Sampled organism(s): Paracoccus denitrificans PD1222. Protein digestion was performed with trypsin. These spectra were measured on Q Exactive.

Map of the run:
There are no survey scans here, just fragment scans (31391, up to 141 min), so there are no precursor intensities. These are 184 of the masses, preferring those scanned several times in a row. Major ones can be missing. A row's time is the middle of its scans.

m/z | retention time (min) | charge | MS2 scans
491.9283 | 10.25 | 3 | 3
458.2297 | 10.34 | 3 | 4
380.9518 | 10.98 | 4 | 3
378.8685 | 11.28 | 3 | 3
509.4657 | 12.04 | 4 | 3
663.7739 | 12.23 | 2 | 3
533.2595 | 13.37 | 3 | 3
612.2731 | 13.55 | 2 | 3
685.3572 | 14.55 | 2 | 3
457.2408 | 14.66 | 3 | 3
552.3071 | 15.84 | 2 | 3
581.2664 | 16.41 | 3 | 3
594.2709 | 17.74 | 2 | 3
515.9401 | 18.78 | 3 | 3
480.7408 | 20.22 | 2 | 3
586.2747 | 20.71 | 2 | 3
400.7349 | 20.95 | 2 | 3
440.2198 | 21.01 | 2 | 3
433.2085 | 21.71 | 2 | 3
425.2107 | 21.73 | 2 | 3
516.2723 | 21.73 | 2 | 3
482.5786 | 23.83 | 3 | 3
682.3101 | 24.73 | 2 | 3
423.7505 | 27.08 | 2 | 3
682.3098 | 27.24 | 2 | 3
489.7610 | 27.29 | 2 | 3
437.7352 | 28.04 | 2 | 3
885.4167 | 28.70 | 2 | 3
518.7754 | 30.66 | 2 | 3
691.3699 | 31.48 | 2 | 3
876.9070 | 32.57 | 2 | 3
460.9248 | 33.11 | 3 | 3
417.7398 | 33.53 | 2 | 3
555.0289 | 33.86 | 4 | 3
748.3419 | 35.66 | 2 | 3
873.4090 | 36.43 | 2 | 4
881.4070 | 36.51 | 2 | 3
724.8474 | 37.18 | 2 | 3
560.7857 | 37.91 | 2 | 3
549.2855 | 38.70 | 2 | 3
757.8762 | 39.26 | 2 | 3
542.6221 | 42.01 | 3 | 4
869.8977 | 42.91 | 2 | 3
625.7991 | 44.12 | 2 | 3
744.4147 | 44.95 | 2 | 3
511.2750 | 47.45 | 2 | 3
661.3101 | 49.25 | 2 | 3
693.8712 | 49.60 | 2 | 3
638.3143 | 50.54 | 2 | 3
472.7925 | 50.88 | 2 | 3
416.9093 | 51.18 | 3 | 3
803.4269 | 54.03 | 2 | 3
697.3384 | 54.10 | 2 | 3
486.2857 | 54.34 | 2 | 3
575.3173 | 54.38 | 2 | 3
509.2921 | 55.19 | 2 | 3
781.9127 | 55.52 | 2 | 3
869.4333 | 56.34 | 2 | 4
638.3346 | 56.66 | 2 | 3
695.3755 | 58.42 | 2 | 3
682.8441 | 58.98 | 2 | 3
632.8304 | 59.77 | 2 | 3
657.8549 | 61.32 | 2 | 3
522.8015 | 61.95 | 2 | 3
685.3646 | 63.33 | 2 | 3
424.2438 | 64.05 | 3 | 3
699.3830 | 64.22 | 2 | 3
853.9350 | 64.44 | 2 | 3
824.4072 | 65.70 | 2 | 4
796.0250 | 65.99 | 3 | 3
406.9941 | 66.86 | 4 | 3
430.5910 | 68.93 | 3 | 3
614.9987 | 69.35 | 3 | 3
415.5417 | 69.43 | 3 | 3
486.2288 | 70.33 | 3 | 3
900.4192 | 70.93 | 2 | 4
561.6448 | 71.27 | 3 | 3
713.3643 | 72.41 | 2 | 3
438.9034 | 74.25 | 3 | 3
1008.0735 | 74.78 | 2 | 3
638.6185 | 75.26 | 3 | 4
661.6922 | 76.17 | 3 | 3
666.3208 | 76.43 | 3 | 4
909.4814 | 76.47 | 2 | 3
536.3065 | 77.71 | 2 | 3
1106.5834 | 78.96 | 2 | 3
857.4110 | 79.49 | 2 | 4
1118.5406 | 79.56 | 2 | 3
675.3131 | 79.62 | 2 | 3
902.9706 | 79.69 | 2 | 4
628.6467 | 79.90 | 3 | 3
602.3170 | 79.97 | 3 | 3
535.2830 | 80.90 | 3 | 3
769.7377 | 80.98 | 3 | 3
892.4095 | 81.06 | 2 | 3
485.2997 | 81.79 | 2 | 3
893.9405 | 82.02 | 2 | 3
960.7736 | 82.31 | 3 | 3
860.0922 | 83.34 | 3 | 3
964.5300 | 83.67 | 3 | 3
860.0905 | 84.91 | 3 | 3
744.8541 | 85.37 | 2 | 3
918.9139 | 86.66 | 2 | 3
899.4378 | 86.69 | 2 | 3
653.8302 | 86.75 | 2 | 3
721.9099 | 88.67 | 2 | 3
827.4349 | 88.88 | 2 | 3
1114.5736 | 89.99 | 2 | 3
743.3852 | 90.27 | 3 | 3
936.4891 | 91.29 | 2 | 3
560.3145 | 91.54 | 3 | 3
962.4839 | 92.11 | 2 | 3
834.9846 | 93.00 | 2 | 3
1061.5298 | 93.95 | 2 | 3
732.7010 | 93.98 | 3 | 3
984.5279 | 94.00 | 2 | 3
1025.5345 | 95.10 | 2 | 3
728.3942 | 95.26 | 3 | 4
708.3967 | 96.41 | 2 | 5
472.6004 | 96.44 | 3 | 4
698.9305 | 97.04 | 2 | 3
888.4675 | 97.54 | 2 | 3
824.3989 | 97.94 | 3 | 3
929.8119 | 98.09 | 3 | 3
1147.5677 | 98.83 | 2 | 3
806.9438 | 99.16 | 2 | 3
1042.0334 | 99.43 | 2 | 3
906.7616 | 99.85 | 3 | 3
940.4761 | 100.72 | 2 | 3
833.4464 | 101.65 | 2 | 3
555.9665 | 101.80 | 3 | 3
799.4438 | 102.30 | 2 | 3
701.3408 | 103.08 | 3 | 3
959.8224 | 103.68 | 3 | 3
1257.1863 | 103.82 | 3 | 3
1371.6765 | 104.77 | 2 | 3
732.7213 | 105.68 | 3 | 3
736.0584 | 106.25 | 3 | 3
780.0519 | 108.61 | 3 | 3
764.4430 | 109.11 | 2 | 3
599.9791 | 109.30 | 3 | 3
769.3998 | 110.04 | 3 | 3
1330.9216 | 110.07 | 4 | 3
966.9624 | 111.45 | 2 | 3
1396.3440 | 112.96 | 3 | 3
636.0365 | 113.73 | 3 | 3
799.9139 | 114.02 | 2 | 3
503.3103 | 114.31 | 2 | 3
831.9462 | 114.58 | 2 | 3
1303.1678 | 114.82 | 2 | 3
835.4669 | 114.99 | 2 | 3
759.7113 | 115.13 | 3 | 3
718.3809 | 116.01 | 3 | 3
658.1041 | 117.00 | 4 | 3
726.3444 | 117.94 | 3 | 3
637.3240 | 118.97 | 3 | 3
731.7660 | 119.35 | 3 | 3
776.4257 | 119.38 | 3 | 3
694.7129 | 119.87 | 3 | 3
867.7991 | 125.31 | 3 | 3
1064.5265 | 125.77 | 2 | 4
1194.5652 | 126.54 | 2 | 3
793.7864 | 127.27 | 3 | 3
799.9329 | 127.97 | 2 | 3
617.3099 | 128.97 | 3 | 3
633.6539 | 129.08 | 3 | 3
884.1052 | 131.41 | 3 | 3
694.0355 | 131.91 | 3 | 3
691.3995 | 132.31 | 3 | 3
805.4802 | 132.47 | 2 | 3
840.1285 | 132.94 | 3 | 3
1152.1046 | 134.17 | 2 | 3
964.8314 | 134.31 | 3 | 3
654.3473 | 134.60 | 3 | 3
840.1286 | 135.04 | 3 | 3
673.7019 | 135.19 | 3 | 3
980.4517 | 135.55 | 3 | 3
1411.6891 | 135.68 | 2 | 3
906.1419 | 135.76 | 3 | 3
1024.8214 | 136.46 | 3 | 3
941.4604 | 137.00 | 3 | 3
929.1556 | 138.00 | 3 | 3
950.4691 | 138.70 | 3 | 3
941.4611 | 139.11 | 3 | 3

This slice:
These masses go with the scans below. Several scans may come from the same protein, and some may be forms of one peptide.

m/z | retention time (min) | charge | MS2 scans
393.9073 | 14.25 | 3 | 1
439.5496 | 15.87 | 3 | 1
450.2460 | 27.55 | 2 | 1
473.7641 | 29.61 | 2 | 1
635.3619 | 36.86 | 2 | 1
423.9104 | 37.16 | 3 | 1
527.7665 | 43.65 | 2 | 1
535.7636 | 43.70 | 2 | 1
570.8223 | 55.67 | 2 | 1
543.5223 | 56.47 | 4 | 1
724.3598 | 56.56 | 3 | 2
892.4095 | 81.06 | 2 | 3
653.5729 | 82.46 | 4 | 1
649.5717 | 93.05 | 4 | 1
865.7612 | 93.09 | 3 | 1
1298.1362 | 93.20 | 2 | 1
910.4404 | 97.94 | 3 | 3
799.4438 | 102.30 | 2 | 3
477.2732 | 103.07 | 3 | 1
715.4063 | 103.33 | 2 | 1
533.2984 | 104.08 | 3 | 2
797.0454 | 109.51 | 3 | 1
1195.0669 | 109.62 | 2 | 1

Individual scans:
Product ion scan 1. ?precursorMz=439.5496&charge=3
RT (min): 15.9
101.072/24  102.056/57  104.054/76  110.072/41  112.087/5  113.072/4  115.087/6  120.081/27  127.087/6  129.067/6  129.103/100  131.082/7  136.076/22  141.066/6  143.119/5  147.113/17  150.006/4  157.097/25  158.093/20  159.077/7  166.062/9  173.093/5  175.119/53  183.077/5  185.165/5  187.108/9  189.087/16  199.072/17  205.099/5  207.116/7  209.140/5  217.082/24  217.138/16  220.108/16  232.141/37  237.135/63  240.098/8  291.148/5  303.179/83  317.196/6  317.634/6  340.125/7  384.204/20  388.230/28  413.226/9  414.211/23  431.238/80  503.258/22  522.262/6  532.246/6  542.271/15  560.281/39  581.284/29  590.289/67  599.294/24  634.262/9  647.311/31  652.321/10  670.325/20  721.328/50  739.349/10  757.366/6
Top hit: VHFGGTASEQAGR
Est. probability: 99%
Protein: N-acetylneuraminate synthase (Pden_3556, A1B7Y2)
Peak labels: y3 303.179, y4 431.238, b2 237.135, immonium E 102.056, y1 175.119, immonium H 110.072, y5 560.281, y2 232.141, y6 647.311, b6-H2O 581.284, immonium F 120.081, b6 599.294, immonium Q 101.072, internal SE 217.082, y4-NH3 414.211, y1-NH3 158.093, b7 670.325, b3 384.204, internal SE-H2O 199.072, internal SE-CO 189.087, y5-H2O 542.271, b8-H2O 739.349, b7-H2O 652.321, y4-H2O 413.226, internal GT 159.077, internal GT-CO 131.082, b8 757.366, y11-NH3++ 532.246, internal AG 129.067, internal GT-H2O 141.066, internal FG 205.099, a2 209.140, b6-H2O++ 291.148, immonium R-NH3 112.087, internal TA 173.093

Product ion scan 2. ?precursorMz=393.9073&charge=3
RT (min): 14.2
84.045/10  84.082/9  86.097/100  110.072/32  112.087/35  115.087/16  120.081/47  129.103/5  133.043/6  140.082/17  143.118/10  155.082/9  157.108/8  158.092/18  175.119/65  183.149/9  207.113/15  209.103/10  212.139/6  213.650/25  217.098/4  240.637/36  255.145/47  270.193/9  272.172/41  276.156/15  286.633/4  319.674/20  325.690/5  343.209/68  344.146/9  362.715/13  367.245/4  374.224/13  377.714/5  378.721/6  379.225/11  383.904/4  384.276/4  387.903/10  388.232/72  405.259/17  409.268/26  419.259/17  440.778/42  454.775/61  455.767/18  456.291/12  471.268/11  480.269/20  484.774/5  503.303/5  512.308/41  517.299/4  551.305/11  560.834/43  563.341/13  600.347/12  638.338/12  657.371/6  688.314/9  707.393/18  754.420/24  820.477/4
Top hit: RIRPGSGLAPR
Est. probability: 99%
Protein: N-acetylneuraminate synthase (Pden_3556, A1B7Y2)
Peak labels: immonium L/I 86.097, precursor-NH3+++ 388.232, y3 343.209, y1 175.119, b9++ 454.775, y2-NH3 255.145, y10++ 512.308, y2 272.172, immonium R-NH3 112.087, b3-NH3 409.268, b3++ 213.650, y8 754.420, y9++ 455.767, y1-NH3 158.092, b7-NH3 707.393, b8++ 419.259, b5-NH3 563.341, b7++ 362.715, y6 600.347, y4 456.291, precursor-H2O+++ 387.903, b2 270.193, internal PG 155.082, y1-H2O 157.108, y7 657.371, b10++ 503.303, y8++ 377.714, b6-NH3++ 325.690, b8-NH3 820.477, internal IRP 367.245

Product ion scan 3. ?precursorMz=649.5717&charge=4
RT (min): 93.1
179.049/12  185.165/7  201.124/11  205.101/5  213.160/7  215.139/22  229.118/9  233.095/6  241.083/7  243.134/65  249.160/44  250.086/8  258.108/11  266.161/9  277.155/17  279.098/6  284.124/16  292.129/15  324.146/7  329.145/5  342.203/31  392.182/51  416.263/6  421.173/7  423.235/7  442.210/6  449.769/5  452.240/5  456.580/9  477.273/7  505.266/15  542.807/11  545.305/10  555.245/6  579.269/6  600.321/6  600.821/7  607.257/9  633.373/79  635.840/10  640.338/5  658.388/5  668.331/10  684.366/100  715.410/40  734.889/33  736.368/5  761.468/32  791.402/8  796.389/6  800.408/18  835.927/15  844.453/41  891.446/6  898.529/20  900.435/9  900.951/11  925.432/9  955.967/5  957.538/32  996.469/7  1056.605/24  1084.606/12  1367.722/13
Top hit: LYDLYQEAMTPADWHKPIFTR
Est. probability: 99%
Protein: N-acetylneuraminate synthase (Pden_3556, A1B7Y2)
Peak labels: y11++ 684.366, y5 633.373, b3 392.182, a2 249.160, y12++ 734.889, y6 761.468, y7 898.529, y13++ 800.408, b2 277.155, internal PAD 284.124, internal YQ 292.129, b4 505.266, y14++ 835.927, y11 1367.722, y8 1084.606, y8++ 542.807, internal DL-CO 201.124, internal QE 258.108, b5 668.331, y10++ 635.840, b7 925.432, internal HK 266.161, y11+++ 456.580, internal DL 229.118, y13-H2O++ 791.402, internal WH 324.146, internal YQE 421.173, b8 996.469, a4 477.273, y3 423.235, y9++ 13C 600.821, y9++ 600.321, y15-H2O++ 891.446, internal YD 279.098, b6 796.389, internal MT 233.095, internal YDLY 555.245, internal WHK 452.240, internal MT-CO 205.101, y16-NH3++ 955.967, internal QEA 329.145, a5 640.338, y7++ 449.769
Probably co-isolated: LEVLEGLEQLR, charge 2, m/z 649.87; its peaks: b2 243.134, b3 342.203, y3 416.263, y4 545.305, y5 658.388, y6 715.410, y7 844.453, y8 957.538, y9 1056.605

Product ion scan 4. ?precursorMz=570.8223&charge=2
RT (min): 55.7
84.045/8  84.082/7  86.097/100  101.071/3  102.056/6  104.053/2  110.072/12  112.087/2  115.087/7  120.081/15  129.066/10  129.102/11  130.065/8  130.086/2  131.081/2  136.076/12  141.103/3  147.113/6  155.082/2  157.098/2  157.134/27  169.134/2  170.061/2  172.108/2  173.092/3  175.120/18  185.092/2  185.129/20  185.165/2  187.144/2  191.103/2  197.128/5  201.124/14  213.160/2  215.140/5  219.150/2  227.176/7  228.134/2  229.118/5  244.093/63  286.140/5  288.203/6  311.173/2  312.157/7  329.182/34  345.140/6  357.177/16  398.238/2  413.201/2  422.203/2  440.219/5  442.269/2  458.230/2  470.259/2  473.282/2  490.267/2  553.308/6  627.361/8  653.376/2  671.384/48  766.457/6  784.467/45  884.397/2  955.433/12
Top hit: AGDILTPANLR
Est. probability: 99%
Protein: N-acetylneuraminate synthase (Pden_3556, A1B7Y2)
Peak labels: immonium L/I 86.097, b3 244.093, y6 671.384, y7 784.467, a4 329.182, y1 175.120, b4 357.177, internal DI-CO 201.124, b2 129.066, internal IL 227.176, y2 288.203, y7-H2O 766.457, internal LT-H2O 197.128, internal DI 229.118, internal LT 215.140, internal GDI 286.140, a2 101.071, y6-H2O 653.376, a5 442.269, immonium R-NH3 112.087, b5 470.259, internal LT-CO 187.144, internal NL 228.134, y4 473.282

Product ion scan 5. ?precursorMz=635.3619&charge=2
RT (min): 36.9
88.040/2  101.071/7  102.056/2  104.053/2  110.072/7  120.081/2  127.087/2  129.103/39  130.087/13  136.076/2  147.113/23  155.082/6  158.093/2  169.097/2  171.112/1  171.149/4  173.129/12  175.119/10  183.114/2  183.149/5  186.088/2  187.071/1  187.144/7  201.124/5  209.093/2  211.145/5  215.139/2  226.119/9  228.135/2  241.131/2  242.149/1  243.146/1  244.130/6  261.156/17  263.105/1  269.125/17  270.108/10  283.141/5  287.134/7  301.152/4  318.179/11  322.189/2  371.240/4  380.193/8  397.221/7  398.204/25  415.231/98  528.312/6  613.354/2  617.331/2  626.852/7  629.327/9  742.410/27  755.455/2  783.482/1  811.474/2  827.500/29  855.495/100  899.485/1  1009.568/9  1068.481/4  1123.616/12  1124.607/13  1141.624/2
Top hit: TLREELLPGNK
Est. probability: 99%
Protein: N-acetylneuraminate synthase (Pden_3556, A1B7Y2)
Peak labels: b7 855.495, y4 415.231, y1-H2O 129.103, a7 827.500, b6 742.410, y4-NH3 398.204, y1 147.113, y2 261.156, internal PGN 269.125, y1-NH3 130.087, b10 1123.616, y3 318.179, b9 1009.568, b5 629.327, y4-H2O 397.221, a2 187.144, precursor-NH3++ 626.852, y2-NH3 244.130, y5 528.312, internal PG 155.082, internal LP 211.145, internal LP-CO 183.149, b3 371.240, y3-NH3 301.152, internal PG-CO 127.087, immonium E 102.056, b2 215.139, y2-H2O 243.146, y8 899.485

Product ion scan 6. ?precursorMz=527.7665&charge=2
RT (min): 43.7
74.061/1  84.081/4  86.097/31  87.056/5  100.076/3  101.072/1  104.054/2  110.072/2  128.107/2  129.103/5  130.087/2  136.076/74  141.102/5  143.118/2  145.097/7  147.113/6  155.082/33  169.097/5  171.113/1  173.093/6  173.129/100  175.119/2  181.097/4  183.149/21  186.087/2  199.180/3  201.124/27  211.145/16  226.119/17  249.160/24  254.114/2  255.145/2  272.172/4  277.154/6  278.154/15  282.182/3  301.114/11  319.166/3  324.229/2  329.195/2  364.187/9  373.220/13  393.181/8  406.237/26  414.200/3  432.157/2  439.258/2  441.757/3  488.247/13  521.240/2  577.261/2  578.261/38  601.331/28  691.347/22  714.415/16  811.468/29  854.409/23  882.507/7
Top hit: SLYIGQDMK
Est. probability: 99%
Protein: N-acetylneuraminate synthase (Pden_3556, A1B7Y2)
Peak labels: a2 173.129, immonium Y 136.076, y5 578.261, immonium L/I 86.097, b2 201.124, internal LY-CO 249.160, y7 854.409, y6 691.347, y2 278.154, internal GQD 301.114, b3 364.187, y3 393.181, y1 147.113, internal LY 277.154, y1-H2O 129.103, immonium K-NH3 84.081, internal IGQD 414.200, y4 521.240, y1-NH3 130.087, immonium M 104.054, internal GQ 186.087, internal IG-CO 143.118, internal GQDM 432.157, internal IG 171.113, immonium Q 101.072
Probably co-isolated: ATAPLLDTPR, charge 2, m/z 527.80; its peaks: b2 173.093, y1 175.119, y2 272.172, y3 373.220, y4 488.247, y5 601.331, y6 714.415, y7 811.468, y8 882.507

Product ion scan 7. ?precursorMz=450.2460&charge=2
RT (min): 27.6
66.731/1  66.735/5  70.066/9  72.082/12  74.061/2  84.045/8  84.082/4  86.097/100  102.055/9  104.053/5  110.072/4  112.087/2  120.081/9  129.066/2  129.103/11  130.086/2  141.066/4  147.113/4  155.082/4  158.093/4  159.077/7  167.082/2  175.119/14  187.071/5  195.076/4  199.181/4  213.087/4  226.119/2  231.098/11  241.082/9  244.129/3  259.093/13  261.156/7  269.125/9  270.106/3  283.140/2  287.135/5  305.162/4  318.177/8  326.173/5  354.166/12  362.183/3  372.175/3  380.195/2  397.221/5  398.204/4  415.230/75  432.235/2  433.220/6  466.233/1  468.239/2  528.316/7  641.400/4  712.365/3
Relative to scan 5, the neutral mass is about 370.23 Da lighter. The peaks in common include that scan's y1, y2, y3, y4 and y5. Moved by the same mass: scan 5's b5 to 259.093 (b2 here), b6 to 372.175 (b3 here).
Top hit: EELLPGNK
Est. probability: 99%
Protein: N-acetylneuraminate synthase (Pden_3556, A1B7Y2)
Peak labels: immonium L/I 86.097, y4 415.230, b2 259.093, b3-H2O 354.166, y1-H2O 129.103, a2 231.098, a1 102.055, immonium P 70.066, b2-H2O 241.082, internal PGN 269.125, immonium E-H2O 84.045, y3 318.177, y5 528.316, y2 261.156, y4-H2O 397.221, y1 147.113, y4-NH3 398.204, internal PG 155.082, y6 641.400, immonium K-NH3 84.082, b3 372.175, y2-NH3 244.129, y1-NH3 130.086

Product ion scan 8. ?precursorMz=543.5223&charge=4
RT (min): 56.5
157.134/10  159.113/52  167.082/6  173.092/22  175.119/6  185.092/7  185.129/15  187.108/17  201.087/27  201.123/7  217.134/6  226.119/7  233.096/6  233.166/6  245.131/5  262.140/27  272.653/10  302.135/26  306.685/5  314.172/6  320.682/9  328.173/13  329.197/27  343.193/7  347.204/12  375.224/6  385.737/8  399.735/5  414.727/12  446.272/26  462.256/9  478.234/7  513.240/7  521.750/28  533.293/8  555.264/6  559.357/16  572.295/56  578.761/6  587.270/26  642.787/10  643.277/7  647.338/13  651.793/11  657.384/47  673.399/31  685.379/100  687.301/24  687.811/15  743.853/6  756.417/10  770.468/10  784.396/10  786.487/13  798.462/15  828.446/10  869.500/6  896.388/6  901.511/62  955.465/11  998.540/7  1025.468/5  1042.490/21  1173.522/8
Top hit: GNRPFIIAEMSGNHNASLDK
Est. probability: 99%
Protein: N-acetylneuraminate synthase (Pden_3556, A1B7Y2)
Peak labels: b6 685.379, b5 572.295, a6 657.384, y10++ 521.750, y2 262.140, internal AE 201.087, y11++ 587.270, internal AE-CO 173.092, y10 1042.490, internal IA 185.129, b7 798.462, b3 328.173, y6 647.338, y12++ 651.793, y9 955.465, y7 784.396, internal IA-CO 157.134, a7 770.468, y12-H2O++ 642.787, y4 462.256, y5 533.293, y11 1173.522, y12-NH3++ 643.277, y10-NH3++ 513.240, internal SL 201.123, b9 998.540, b6++ 343.193, y9++ 478.234, y3 375.224, y14++ 743.853, b5-NH3 555.264, internal IAE 314.172, internal PF-CO 217.134, y11-NH3++ 578.761, b8 869.500, y10-NH3 1025.468, b7++ 399.735, internal PF 245.131
Probably co-isolated: SVDLNIVATR, charge 2, m/z 544.31; its peaks: y1 175.119, b2 187.108, b3 302.135, y3 347.204, y4 446.272, y5 559.357, y6 673.399, y7 786.487, y8 901.511

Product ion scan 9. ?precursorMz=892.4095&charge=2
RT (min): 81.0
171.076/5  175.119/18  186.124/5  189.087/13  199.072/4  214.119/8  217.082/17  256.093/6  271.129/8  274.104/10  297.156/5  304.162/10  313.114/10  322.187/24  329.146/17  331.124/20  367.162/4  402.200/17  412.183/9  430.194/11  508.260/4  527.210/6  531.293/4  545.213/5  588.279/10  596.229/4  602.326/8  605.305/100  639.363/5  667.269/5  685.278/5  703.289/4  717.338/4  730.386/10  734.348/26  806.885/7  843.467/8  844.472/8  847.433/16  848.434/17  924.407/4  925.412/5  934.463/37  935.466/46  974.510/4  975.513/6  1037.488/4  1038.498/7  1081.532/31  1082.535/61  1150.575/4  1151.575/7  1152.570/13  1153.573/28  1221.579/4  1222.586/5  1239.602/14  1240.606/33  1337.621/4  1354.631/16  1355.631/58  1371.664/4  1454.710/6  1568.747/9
Top hit: SEGGVDSAFSLEPGEFR
Est. probability: 99%
Protein: N-acetylneuraminate synthase (Pden_3556, A1B7Y2)
Peak labels: y5 605.305, y8 934.463, y9 1081.532, y6 734.348, y2 322.187, b4 331.124, y1 175.119, b2 217.082, a5 402.200, internal GGVD 329.146, y7 13C 848.434, y12 1354.631, y7 847.433, y11 1239.602, y10 1152.570, a2 189.087, b5 430.194, b3 274.104, b4-H2O 313.114, y5-NH3 588.279, b5-H2O 412.183, internal GGV 214.119, b3-H2O 256.093, b6-H2O 527.210, b8-H2O 685.278, y11-NH3 1222.586, b8 703.289, b2-H2O 199.072
Probably co-isolated: FLIHQPSGGIGGTSTDMMIQAEQVR, charge 3, m/z 891.77; its peaks: y4 531.293, y5 602.326, b5 639.363, y6 730.386, y7 843.467, y8 974.510

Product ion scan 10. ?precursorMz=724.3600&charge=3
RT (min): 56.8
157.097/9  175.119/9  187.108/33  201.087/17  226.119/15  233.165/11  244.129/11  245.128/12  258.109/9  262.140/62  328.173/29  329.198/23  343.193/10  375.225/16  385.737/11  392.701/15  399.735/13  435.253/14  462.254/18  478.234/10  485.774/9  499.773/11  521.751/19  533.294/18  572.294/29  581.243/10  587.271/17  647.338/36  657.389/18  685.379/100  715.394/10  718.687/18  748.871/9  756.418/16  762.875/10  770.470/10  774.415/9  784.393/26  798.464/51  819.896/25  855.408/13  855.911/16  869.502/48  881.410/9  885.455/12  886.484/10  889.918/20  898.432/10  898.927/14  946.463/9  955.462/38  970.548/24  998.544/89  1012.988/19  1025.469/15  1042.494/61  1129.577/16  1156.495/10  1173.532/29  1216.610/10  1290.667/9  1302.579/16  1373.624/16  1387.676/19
Same neutral mass as scan 8, at another charge and at about the same time. Shared peaks include that scan's y6, y7, y9, y9++, y10, y10++, y11 and y11++.
Top hit: GNRPFIIAEMSGNHNASLDK
Est. probability: 99%
Protein: N-acetylneuraminate synthase (Pden_3556, A1B7Y2)
Peak labels: b6 685.379, b9 998.544, y2 262.140, y10 1042.494, b7 798.464, b8 869.502, y9 955.462, y6 647.338, b5 572.294, b3 328.173, y11 1173.532, y7 784.393, b15++ 819.896, a9 970.548, b17-H2O++ 889.918, y10++ 521.751, b19++ 1012.988, b13 1387.676, y4 462.254, y5 533.294, a6 657.389, precursor-NH3+++ 718.687, y11++ 587.271, internal AE 201.087, y3 375.225, b16++ 13C 855.911, b10 1129.577, y13 1373.624, y12 1302.579, y10-NH3 1025.469, y7++ 392.701, b17++ 898.927, b8++ 435.253, b16++ 855.408, b7++ 399.735, internal PF 245.128, b9++ 499.773, y2-H2O 244.129, y9++ 478.234, y8 898.432, b6++ 343.193, b11 1216.610, y11-NH3 1156.495, b14++ 762.875, a7 770.470, b18-H2O++ 946.463, y8-NH3 881.410

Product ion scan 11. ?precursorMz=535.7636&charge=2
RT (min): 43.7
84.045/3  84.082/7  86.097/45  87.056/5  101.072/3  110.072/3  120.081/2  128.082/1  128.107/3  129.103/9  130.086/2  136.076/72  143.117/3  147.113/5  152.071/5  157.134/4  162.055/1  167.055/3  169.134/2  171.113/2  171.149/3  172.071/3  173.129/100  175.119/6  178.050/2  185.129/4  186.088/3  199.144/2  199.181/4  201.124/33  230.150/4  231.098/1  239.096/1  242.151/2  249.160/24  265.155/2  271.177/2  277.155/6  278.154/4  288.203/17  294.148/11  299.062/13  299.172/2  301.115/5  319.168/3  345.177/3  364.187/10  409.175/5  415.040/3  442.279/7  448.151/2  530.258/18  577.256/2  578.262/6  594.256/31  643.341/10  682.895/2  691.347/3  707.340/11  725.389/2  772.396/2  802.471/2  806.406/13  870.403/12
Against scan 6, the neutral mass is about 15.99 Da heavier. Shared peaks include that scan's b2, b3 and y1. Moved by the same mass: that scan's y2 to 294.148, y3 to 409.175, y5 to 594.256, y6 to 707.340, y7 to 870.403.
Top hit: SLYIGQDM[Oxidation]K
Est. probability: 99%
Protein: N-acetylneuraminate synthase (Pden_3556, A1B7Y2)
Peak labels: a2 173.129, immonium Y 136.076, immonium L/I 86.097, b2 201.124, y5 594.256, internal LY-CO 249.160, y5-CH4SO 530.258, y7-CH4SO 806.406, y7 870.403, y6 707.340, y2 294.148, b3 364.187, y6-CH4SO 643.341, y1-H2O 129.103, immonium K-NH3 84.082, internal LY 277.155, y1 147.113, y3 409.175, internal GQD 301.115, y2-CH4SO 230.150, immonium Q 101.072, immonium Q-NH3 84.045, y3-CH4SO 345.177, internal GQ 186.088, internal IG-CO 143.117, internal IG 171.113, y1-NH3 130.086, internal GQDM[Oxidation] 448.151, internal IGQ 299.172

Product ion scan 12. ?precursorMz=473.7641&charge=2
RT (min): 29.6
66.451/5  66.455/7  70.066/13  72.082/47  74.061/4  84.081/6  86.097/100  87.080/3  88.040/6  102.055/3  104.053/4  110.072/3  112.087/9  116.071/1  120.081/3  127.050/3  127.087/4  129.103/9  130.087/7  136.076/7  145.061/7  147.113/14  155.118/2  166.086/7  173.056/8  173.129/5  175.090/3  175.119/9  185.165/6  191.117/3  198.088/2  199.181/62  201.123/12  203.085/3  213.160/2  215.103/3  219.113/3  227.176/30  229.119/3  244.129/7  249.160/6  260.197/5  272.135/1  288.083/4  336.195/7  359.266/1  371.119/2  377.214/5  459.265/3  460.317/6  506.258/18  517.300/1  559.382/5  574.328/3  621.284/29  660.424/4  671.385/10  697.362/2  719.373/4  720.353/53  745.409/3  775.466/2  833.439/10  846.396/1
Top hit: LLVDETTR
Est. probability: 99%
Protein: N-acetylneuraminate synthase (Pden_3556, A1B7Y2)
Peak labels: immonium L/I 86.097, a2 199.181, y6 720.353, immonium V 72.082, b2 227.176, y5 621.284, y4 506.258, y7 833.439, y1 175.119, immonium R-NH3 112.087, immonium D 88.040, internal LV-CO 185.165, y3 377.214, immonium T 74.061, internal VD 215.103, immonium E 102.055, internal LV 213.160

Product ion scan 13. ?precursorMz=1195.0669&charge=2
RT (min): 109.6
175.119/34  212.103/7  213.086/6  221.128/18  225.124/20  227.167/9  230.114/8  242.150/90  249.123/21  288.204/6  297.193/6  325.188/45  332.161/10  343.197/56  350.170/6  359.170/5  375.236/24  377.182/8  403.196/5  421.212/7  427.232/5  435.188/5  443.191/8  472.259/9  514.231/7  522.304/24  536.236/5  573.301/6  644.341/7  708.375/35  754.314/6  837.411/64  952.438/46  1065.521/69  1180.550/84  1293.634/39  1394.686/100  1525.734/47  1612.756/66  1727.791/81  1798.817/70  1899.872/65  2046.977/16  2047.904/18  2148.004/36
Top hit: IQTFTADSMTLDLDEGEFSIR
Est. probability: 99%
Protein: N-acetylneuraminate synthase (Pden_3556, A1B7Y2)
Peak labels: y12 1394.686, b2 242.150, y10 1180.550, y15 1727.791, y16 1798.817, y9 1065.521, y14 1612.756, y17 1899.872, y7 837.411, b3 343.197, y13 1525.734, y8 952.438, b3-H2O 325.188, y11 1293.634, y6 708.375, y1 175.119, y3 375.236, y4 522.304, internal TF 249.123, b2-NH3 225.124, internal TF-CO 221.128, internal TFT-H2O 332.161, b4-H2O 472.259, internal QTF 377.182, internal QT 230.114, internal TFTA 421.212, b6-H2O 644.341, internal QT-H2O 212.103, internal TFT 350.170, b5-H2O 573.301, y2 288.204, internal FTAD 435.188, internal QTF-H2O 359.170

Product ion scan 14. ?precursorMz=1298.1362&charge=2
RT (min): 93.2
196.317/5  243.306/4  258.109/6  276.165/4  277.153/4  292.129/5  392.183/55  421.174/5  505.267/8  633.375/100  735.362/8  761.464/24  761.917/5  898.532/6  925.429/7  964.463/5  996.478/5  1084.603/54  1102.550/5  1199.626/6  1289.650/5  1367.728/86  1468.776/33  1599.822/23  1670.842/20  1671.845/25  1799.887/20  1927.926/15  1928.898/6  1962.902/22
Same neutral mass as scan 3, in a different charge state and at about the same time. Recurring here: scan 3's b4, b7, b8, y5, y6, y7, y8 and y11.
Top hit: LYDLYQEAMTPADWHKPIFTR
Est. probability: 99%
Protein: N-acetylneuraminate synthase (Pden_3556, A1B7Y2)
Peak labels: y5 633.375, y11 1367.728, b3 392.183, y8 1084.603, y12 1468.776, y14 13C 1671.845, y6 761.464, y13 1599.822, b16 1962.902, y14 1670.842, y15 1799.887, y16 1927.926, b4 505.267, b7 925.429, y9 1199.626, y7 898.532, internal QE 258.109, internal YQ 292.129, precursor-NH3++ 1289.650, y18++ 1102.550, b8 996.478, y16++ 964.463, internal YQE 421.174, y2 276.165, b2 277.153

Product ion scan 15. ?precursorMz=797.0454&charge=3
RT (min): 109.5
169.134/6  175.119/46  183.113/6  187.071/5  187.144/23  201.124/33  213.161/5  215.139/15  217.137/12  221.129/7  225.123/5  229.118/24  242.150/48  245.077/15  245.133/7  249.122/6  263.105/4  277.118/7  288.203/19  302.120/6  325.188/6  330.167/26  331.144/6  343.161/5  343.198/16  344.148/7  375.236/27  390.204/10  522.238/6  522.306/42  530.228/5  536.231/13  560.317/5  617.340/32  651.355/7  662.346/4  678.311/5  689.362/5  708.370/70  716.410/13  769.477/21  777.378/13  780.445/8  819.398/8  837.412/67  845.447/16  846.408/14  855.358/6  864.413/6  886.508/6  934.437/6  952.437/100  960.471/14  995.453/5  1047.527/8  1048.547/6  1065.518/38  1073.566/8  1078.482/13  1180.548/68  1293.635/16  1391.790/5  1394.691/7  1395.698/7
The same neutral mass as scan 13, in a different charge state and at about the same time. Recurring here: that scan's y4, y6, y7, y8, y9, y10, y11 and y12.
Top hit: IQTFTADSMTLDLDEGEFSIR
Est. probability: 99%
Protein: N-acetylneuraminate synthase (Pden_3556, A1B7Y2)
Peak labels: y8 952.437, y6 708.370, y10 1180.548, y7 837.412, b2 242.150, y1 175.119, y4 522.306, y9 1065.518, internal SI 201.124, y3 375.236, internal TLD 330.167, internal TL-CO 187.144, y2 288.203, b3 343.198, y11 1293.635, internal DE 245.077, internal TL 215.139, b8-H2O 846.408, b10-H2O 1078.482, b7 777.378, y9-H2O 1047.527, y7-H2O 819.398, y12 13C 1395.698, internal EF 277.118, y5 651.355, y12 1394.691, internal DLD 344.148, internal TF-CO 221.129, b3-H2O 325.188, b8 864.413, internal SI-H2O 183.113, y8-H2O 934.437, internal TF 249.122, b9 995.453, internal AD 187.071, b2-NH3 225.123, b6 662.346
Probably co-isolated: IDNLVQVGHNC[Carbamidomethyl]VVGEDC[Carbamidomethyl]LLC[Carbamidomethyl]GLVGVAGSAR, charge 4, m/z 796.15; its peaks: b2 229.118, b3 343.161, y6 560.317, y7 617.340, y8 716.410, y10 886.508

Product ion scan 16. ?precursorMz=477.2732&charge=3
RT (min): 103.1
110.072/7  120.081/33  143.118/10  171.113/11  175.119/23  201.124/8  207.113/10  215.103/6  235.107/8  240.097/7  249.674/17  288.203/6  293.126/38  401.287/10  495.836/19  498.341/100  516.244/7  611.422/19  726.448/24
Top hit: VASFEAVDLPLIR
Est. probability: 99%
Protein: N-acetylneuraminate synthase (Pden_3556, A1B7Y2)
Peak labels: y4 498.341, immonium F 120.081, y6 726.448, y1 175.119, y5 611.422, y4++ 249.674, b2 171.113, a2 143.118, internal SF-CO 207.113, y3 401.287, internal SF 235.107, b5-H2O 516.244, internal VD 215.103, y2 288.203

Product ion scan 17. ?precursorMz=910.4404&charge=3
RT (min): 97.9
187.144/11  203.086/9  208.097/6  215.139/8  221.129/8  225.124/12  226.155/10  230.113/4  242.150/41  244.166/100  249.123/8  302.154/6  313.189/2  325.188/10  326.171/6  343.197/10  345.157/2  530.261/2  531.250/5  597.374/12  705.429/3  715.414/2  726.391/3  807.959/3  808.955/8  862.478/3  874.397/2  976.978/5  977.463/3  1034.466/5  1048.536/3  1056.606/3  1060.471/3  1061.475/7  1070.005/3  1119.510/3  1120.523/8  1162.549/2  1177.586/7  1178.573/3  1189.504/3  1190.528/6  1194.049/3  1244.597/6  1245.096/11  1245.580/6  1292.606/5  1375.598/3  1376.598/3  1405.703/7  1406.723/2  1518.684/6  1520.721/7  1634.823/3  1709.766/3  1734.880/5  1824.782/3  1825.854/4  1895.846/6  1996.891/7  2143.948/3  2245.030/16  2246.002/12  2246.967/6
Relative to scan 13, the neutral mass is about 340.18 Da heavier. Recurring here: scan 13's b2 and b3. Moved by the same mass: that scan's y3 to 715.414 (y6 here), y4 to 862.478 (y7 here), y6 to 1048.536 (y9 here), y7 to 1177.586 (y10 here), y8 to 1292.606 (y11 here).
Top hit: IQTFTADSMTLDLDEGEFSIRDPK
Est. probability: 99%
Protein: N-acetylneuraminate synthase (Pden_3556, A1B7Y2)
Peak labels: y2 244.166, b2 242.150, b2-NH3 225.124, internal TL-CO 187.144, y22++ 13C 1245.096, y2-H2O 226.155, b3 343.197, b3-H2O 325.188, internal TF-CO 221.129, internal TL 215.139, y20++ 1120.523, internal TF 249.123, y13 1520.721, y12 1405.703, y10 1177.586, y19-NH3++ 1061.475, b18-H2O 1996.891, b3-NH3 326.171, y22++ 1244.597, y11 1292.606, y15 1734.880, y18++ 1034.466, y17++ 976.978, internal QT 230.113, y7 862.478, y9 1048.536, y19++ 1070.005, y21++ 1194.049, y6 715.414

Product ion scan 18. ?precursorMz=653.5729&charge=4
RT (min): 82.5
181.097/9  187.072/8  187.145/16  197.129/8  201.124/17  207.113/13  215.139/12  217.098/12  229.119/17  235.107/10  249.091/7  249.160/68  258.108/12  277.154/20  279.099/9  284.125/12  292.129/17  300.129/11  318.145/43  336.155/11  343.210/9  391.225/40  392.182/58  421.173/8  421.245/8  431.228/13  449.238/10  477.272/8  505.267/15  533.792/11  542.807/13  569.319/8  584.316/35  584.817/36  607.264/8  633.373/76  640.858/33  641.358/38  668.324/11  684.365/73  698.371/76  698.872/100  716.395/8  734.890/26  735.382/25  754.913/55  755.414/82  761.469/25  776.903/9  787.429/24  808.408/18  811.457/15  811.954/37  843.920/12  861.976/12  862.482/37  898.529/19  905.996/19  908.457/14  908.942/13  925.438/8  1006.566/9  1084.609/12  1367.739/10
Relative to scan 14, this peptide measures about 16.00 Da heavier. Shared peaks include scan 14's b2, b3, b4, b7, y5, y6, y7 and y8.
Top hit: LYDLYQEAM[Oxidation]TPADWHKPIFTR
Est. probability: 99%
Protein: N-acetylneuraminate synthase (Pden_3556, A1B7Y2)
Peak labels: y5 633.373, y11++ 684.365, a2 249.160, b3 392.182, y12++ 734.890, y6 761.469, b2 277.154, y7 898.529, y13++ 808.408, b4 505.267, y15++ 908.457, y8++ 542.807, internal PAD 284.125, y8 1084.609, y14++ 843.920, b5 668.324, b7 925.438, internal YQE 421.173, internal PADWH 607.264, a4 477.272

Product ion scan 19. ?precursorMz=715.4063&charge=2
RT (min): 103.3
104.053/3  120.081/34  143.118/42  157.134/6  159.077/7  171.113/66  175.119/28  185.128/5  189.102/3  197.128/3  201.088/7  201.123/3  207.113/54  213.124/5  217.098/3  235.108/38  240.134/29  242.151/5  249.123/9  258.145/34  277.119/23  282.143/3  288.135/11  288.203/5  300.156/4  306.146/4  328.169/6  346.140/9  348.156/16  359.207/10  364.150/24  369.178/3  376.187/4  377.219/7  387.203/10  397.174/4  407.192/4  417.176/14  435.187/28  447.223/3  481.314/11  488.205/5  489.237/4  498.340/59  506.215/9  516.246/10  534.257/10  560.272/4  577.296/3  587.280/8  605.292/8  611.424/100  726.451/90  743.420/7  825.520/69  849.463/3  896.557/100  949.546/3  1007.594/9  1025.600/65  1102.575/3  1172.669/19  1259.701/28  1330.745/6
The same neutral mass as scan 16, at another charge and at about the same time. The peaks in common include scan 16's b2, y1, y2, y4, y5 and y6.
Top hit: VASFEAVDLPLIR
Est. probability: 99%
Protein: N-acetylneuraminate synthase (Pden_3556, A1B7Y2)
Peak labels: y5 611.424, y8 896.557, y6 726.451, y7 825.520, b2 171.113, y9 1025.600, y4 498.340, internal SF-CO 207.113, a2 143.118, internal SF 235.108, b3 258.145, immonium F 120.081, b3-H2O 240.134, internal ASFE 435.187, y1 175.119, y11 1259.701, internal SFE 364.150, internal FE 277.119, y10 1172.669, internal FEA 348.156, internal ASF-H2O 288.135, y4-NH3 481.314, b4-H2O 387.203, b5 534.257, b5-H2O 516.246, internal FE-CO 249.123, y9-H2O 1007.594, internal SFE-H2O 346.140, b6-H2O 587.280, b6 605.292, internal AS 159.077, internal EA 201.088, y12 1330.745, y2 288.203, internal ASF 306.146, internal EAV 300.156, internal EAV-H2O 282.143, internal FEAV 447.223, internal SF-H2O 217.098, a6 577.296

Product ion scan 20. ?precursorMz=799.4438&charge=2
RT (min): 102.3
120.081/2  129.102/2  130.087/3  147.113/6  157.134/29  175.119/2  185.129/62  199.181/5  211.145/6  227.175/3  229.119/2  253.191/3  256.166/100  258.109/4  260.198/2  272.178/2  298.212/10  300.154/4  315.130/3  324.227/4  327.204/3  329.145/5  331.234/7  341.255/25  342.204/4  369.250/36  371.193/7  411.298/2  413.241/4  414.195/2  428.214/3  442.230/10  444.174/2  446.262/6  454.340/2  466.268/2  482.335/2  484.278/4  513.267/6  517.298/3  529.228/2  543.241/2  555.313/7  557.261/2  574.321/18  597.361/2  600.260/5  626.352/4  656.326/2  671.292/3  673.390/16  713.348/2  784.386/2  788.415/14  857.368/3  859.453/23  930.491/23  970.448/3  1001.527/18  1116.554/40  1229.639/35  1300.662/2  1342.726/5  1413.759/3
Top hit: ALAIIDAAADVGADAIK
Est. probability: 99%
Protein: N-acetylneuraminate synthase (Pden_3556, A1B7Y2)
Peak labels: b3 256.166, b2 185.129, y12 1116.554, b4 369.250, y13 1229.639, a2 157.134, a4 341.255, y10 930.491, y9 859.453, y6 574.321, y11 1001.527, y7 673.390, y8 788.415, internal LAI 298.212, y3 331.234, internal IDAA 371.193, y4 446.262, y1 147.113, internal II-CO 199.181, y14 1342.726, internal DAAA 329.145, internal IDA 300.154, internal DAA 258.109, internal IID 342.204, internal AIID 413.241, internal GADA 315.130, y5 517.298, y15 1413.759, internal II 227.175, y1-NH3 130.087, internal ID 229.119, b5 482.335, a5 454.340, y2 260.198, y1-H2O 129.102, internal LAII 411.298, b6 597.361

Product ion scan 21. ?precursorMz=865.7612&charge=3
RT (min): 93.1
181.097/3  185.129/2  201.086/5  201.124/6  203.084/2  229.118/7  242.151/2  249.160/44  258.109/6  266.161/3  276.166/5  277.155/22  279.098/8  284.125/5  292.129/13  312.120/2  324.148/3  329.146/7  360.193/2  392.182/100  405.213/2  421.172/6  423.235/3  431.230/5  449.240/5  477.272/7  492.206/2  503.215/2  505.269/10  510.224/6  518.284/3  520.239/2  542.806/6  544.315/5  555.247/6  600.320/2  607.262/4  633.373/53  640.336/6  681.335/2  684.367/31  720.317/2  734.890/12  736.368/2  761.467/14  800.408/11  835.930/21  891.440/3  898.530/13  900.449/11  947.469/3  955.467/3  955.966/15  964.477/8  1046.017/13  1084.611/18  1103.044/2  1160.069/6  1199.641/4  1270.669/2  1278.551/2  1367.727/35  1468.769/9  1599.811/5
The same neutral mass as scan 14, at another charge and at about the same time. The peaks in common include scan 14's y6, y7, y8, y9, y11, y12, y13 and y16++.
Top hit: LYDLYQEAMTPADWHKPIFTR
Est. probability: 99%
Protein: N-acetylneuraminate synthase (Pden_3556, A1B7Y2)
Peak labels: b3 392.182, y5 633.373, a2 249.160, y11 1367.727, y11++ 684.367, b2 277.155, y14++ 835.930, y8 1084.611, y16-NH3++ 955.966, y6 761.467, y17++ 1046.017, y7 898.530, internal YQ 292.129, y12++ 734.890, y13++ 800.408, y15++ 900.449, b4 505.269, y12 1468.769, y16++ 964.477, internal YD 279.098, a4 477.272, internal QEA 329.146, internal DL 229.118, internal YQE 421.172, y8++ 542.806, internal DL-CO 201.124, y19++ 1160.069, internal YDLY 555.247, internal QE 258.109, y13 1599.811, internal PAD 284.125, y2 276.166, internal EA 201.086, y9 1199.641, internal PADWH 607.262, y15-H2O++ 891.440, y16-H2O++ 955.467, internal HK 266.161, y3 423.235, internal WH 324.148, y10 1270.669, internal LYQ 405.213, internal AM 203.084, y9++ 600.320, internal DLYQ 520.239, internal YQEA 492.206

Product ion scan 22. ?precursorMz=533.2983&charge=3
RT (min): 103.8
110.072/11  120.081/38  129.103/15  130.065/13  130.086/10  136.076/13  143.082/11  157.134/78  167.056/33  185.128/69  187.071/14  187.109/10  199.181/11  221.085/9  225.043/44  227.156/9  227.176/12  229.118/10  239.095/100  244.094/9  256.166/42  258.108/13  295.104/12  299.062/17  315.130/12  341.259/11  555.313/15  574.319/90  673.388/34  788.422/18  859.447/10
The same neutral mass as scan 20, at another charge, but 2 min later. Shared peaks include scan 20's b2, b3, y6, y7, y8 and y9.
Top hit: ALAIIDAAADVGADAIK
Est. probability: 90%
Protein: N-acetylneuraminate synthase (Pden_3556, A1B7Y2)
Peak labels: y6 574.319, a2 157.134, b2 185.128, b3 256.166, y7 673.388, y8 788.422, y1-H2O 129.103, internal DA 187.071, internal DAA 258.108, internal GADA 315.130, internal II 227.176, internal II-CO 199.181, internal AA 143.082, y9 859.447, y1-NH3 130.086, internal ID 229.118, internal GAD 244.094

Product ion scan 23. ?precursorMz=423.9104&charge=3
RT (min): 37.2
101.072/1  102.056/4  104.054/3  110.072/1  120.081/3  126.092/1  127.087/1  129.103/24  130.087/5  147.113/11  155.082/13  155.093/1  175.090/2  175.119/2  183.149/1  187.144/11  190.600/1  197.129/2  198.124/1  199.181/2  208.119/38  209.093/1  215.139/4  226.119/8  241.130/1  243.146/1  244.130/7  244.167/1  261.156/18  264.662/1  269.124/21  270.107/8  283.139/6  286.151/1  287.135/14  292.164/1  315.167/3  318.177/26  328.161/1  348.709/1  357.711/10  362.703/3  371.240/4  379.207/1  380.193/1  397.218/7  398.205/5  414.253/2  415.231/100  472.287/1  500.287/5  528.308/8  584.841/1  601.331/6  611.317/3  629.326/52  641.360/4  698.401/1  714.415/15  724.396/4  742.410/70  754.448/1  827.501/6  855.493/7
The same neutral mass as scan 5, at another charge and at about the same time. The peaks in common include scan 5's b3, b5, b6, b7, y1, y2, y3 and y4.
Top hit: TLREELLPGNK
Est. probability: 99%
Protein: N-acetylneuraminate synthase (Pden_3556, A1B7Y2)
Peak labels: y4 415.231, b6 742.410, b5 629.326, y4++ 208.119, y3 318.177, y1-H2O 129.103, internal PGN 269.124, y2 261.156, a6 714.415, internal PG 155.082, y1 147.113, a2 187.144, y4-H2O 397.218, y2-NH3 244.130, b7 855.493, a5 601.331, a7 827.501, b4 500.287, y1-NH3 130.087, y4-NH3 398.205, b3 371.240, b2 215.139, b6-H2O 724.396, immonium E 102.056, b5++ 315.167, b5-H2O 611.317, b6-H2O++ 362.703, b2-H2O 197.129, internal PG-CO 127.087, y2-H2O 243.146, y10++ 584.841, y5++ 264.662, internal RE 286.151, a4 472.287

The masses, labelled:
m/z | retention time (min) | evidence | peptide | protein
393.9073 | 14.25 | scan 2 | RIRPGSGLAPR | N-acetylneuraminate synthase (A1B7Y2)
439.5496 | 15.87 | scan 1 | VHFGGTASEQAGR | N-acetylneuraminate synthase (A1B7Y2)
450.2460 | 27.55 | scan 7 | EELLPGNK | N-acetylneuraminate synthase (A1B7Y2)
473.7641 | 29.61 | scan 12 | LLVDETTR | N-acetylneuraminate synthase (A1B7Y2)
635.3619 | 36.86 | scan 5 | TLREELLPGNK | N-acetylneuraminate synthase (A1B7Y2)
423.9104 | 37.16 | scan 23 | TLREELLPGNK | N-acetylneuraminate synthase (A1B7Y2)
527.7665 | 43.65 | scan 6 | SLYIGQDMK | N-acetylneuraminate synthase (A1B7Y2)
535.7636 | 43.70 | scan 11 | SLYIGQDM[Oxidation]K | N-acetylneuraminate synthase (A1B7Y2)
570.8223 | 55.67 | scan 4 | AGDILTPANLR | N-acetylneuraminate synthase (A1B7Y2)
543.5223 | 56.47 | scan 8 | GNRPFIIAEMSGNHNASLDK | N-acetylneuraminate synthase (A1B7Y2)
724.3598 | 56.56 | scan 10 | GNRPFIIAEMSGNHNASLDK | N-acetylneuraminate synthase (A1B7Y2)
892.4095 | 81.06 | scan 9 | SEGGVDSAFSLEPGEFR | N-acetylneuraminate synthase (A1B7Y2)
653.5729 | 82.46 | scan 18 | LYDLYQEAM[Oxidation]TPADWHKPIFTR | N-acetylneuraminate synthase (A1B7Y2)
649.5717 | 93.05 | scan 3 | LYDLYQEAMTPADWHKPIFTR | N-acetylneuraminate synthase (A1B7Y2)
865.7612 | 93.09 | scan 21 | LYDLYQEAMTPADWHKPIFTR | N-acetylneuraminate synthase (A1B7Y2)
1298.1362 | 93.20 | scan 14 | LYDLYQEAMTPADWHKPIFTR | N-acetylneuraminate synthase (A1B7Y2)
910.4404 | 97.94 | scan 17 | IQTFTADSMTLDLDEGEFSIRDPK | N-acetylneuraminate synthase (A1B7Y2)
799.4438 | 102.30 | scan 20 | ALAIIDAAADVGADAIK | N-acetylneuraminate synthase (A1B7Y2)
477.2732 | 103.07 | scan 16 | VASFEAVDLPLIR | N-acetylneuraminate synthase (A1B7Y2)
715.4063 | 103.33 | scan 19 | VASFEAVDLPLIR | N-acetylneuraminate synthase (A1B7Y2)
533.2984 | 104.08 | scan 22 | ALAIIDAAADVGADAIK | N-acetylneuraminate synthase (A1B7Y2)
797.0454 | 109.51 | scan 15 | IQTFTADSMTLDLDEGEFSIR | N-acetylneuraminate synthase (A1B7Y2)
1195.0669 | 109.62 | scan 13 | IQTFTADSMTLDLDEGEFSIR | N-acetylneuraminate synthase (A1B7Y2)

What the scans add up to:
- Scans 1, 2, 3, 4, 5, 6, 7, 8, 9, 10, 11, 12, 13, 14, 15, 16, 17, 18, 19, 20, 21, 22 and 23: 14 peptides of N-acetylneuraminate synthase (Pden_3556, A1B7Y2). These scans cover residues 3-74, 82-102, 133-145, 245-269, 277-289 and 294-324 of its 358 residues.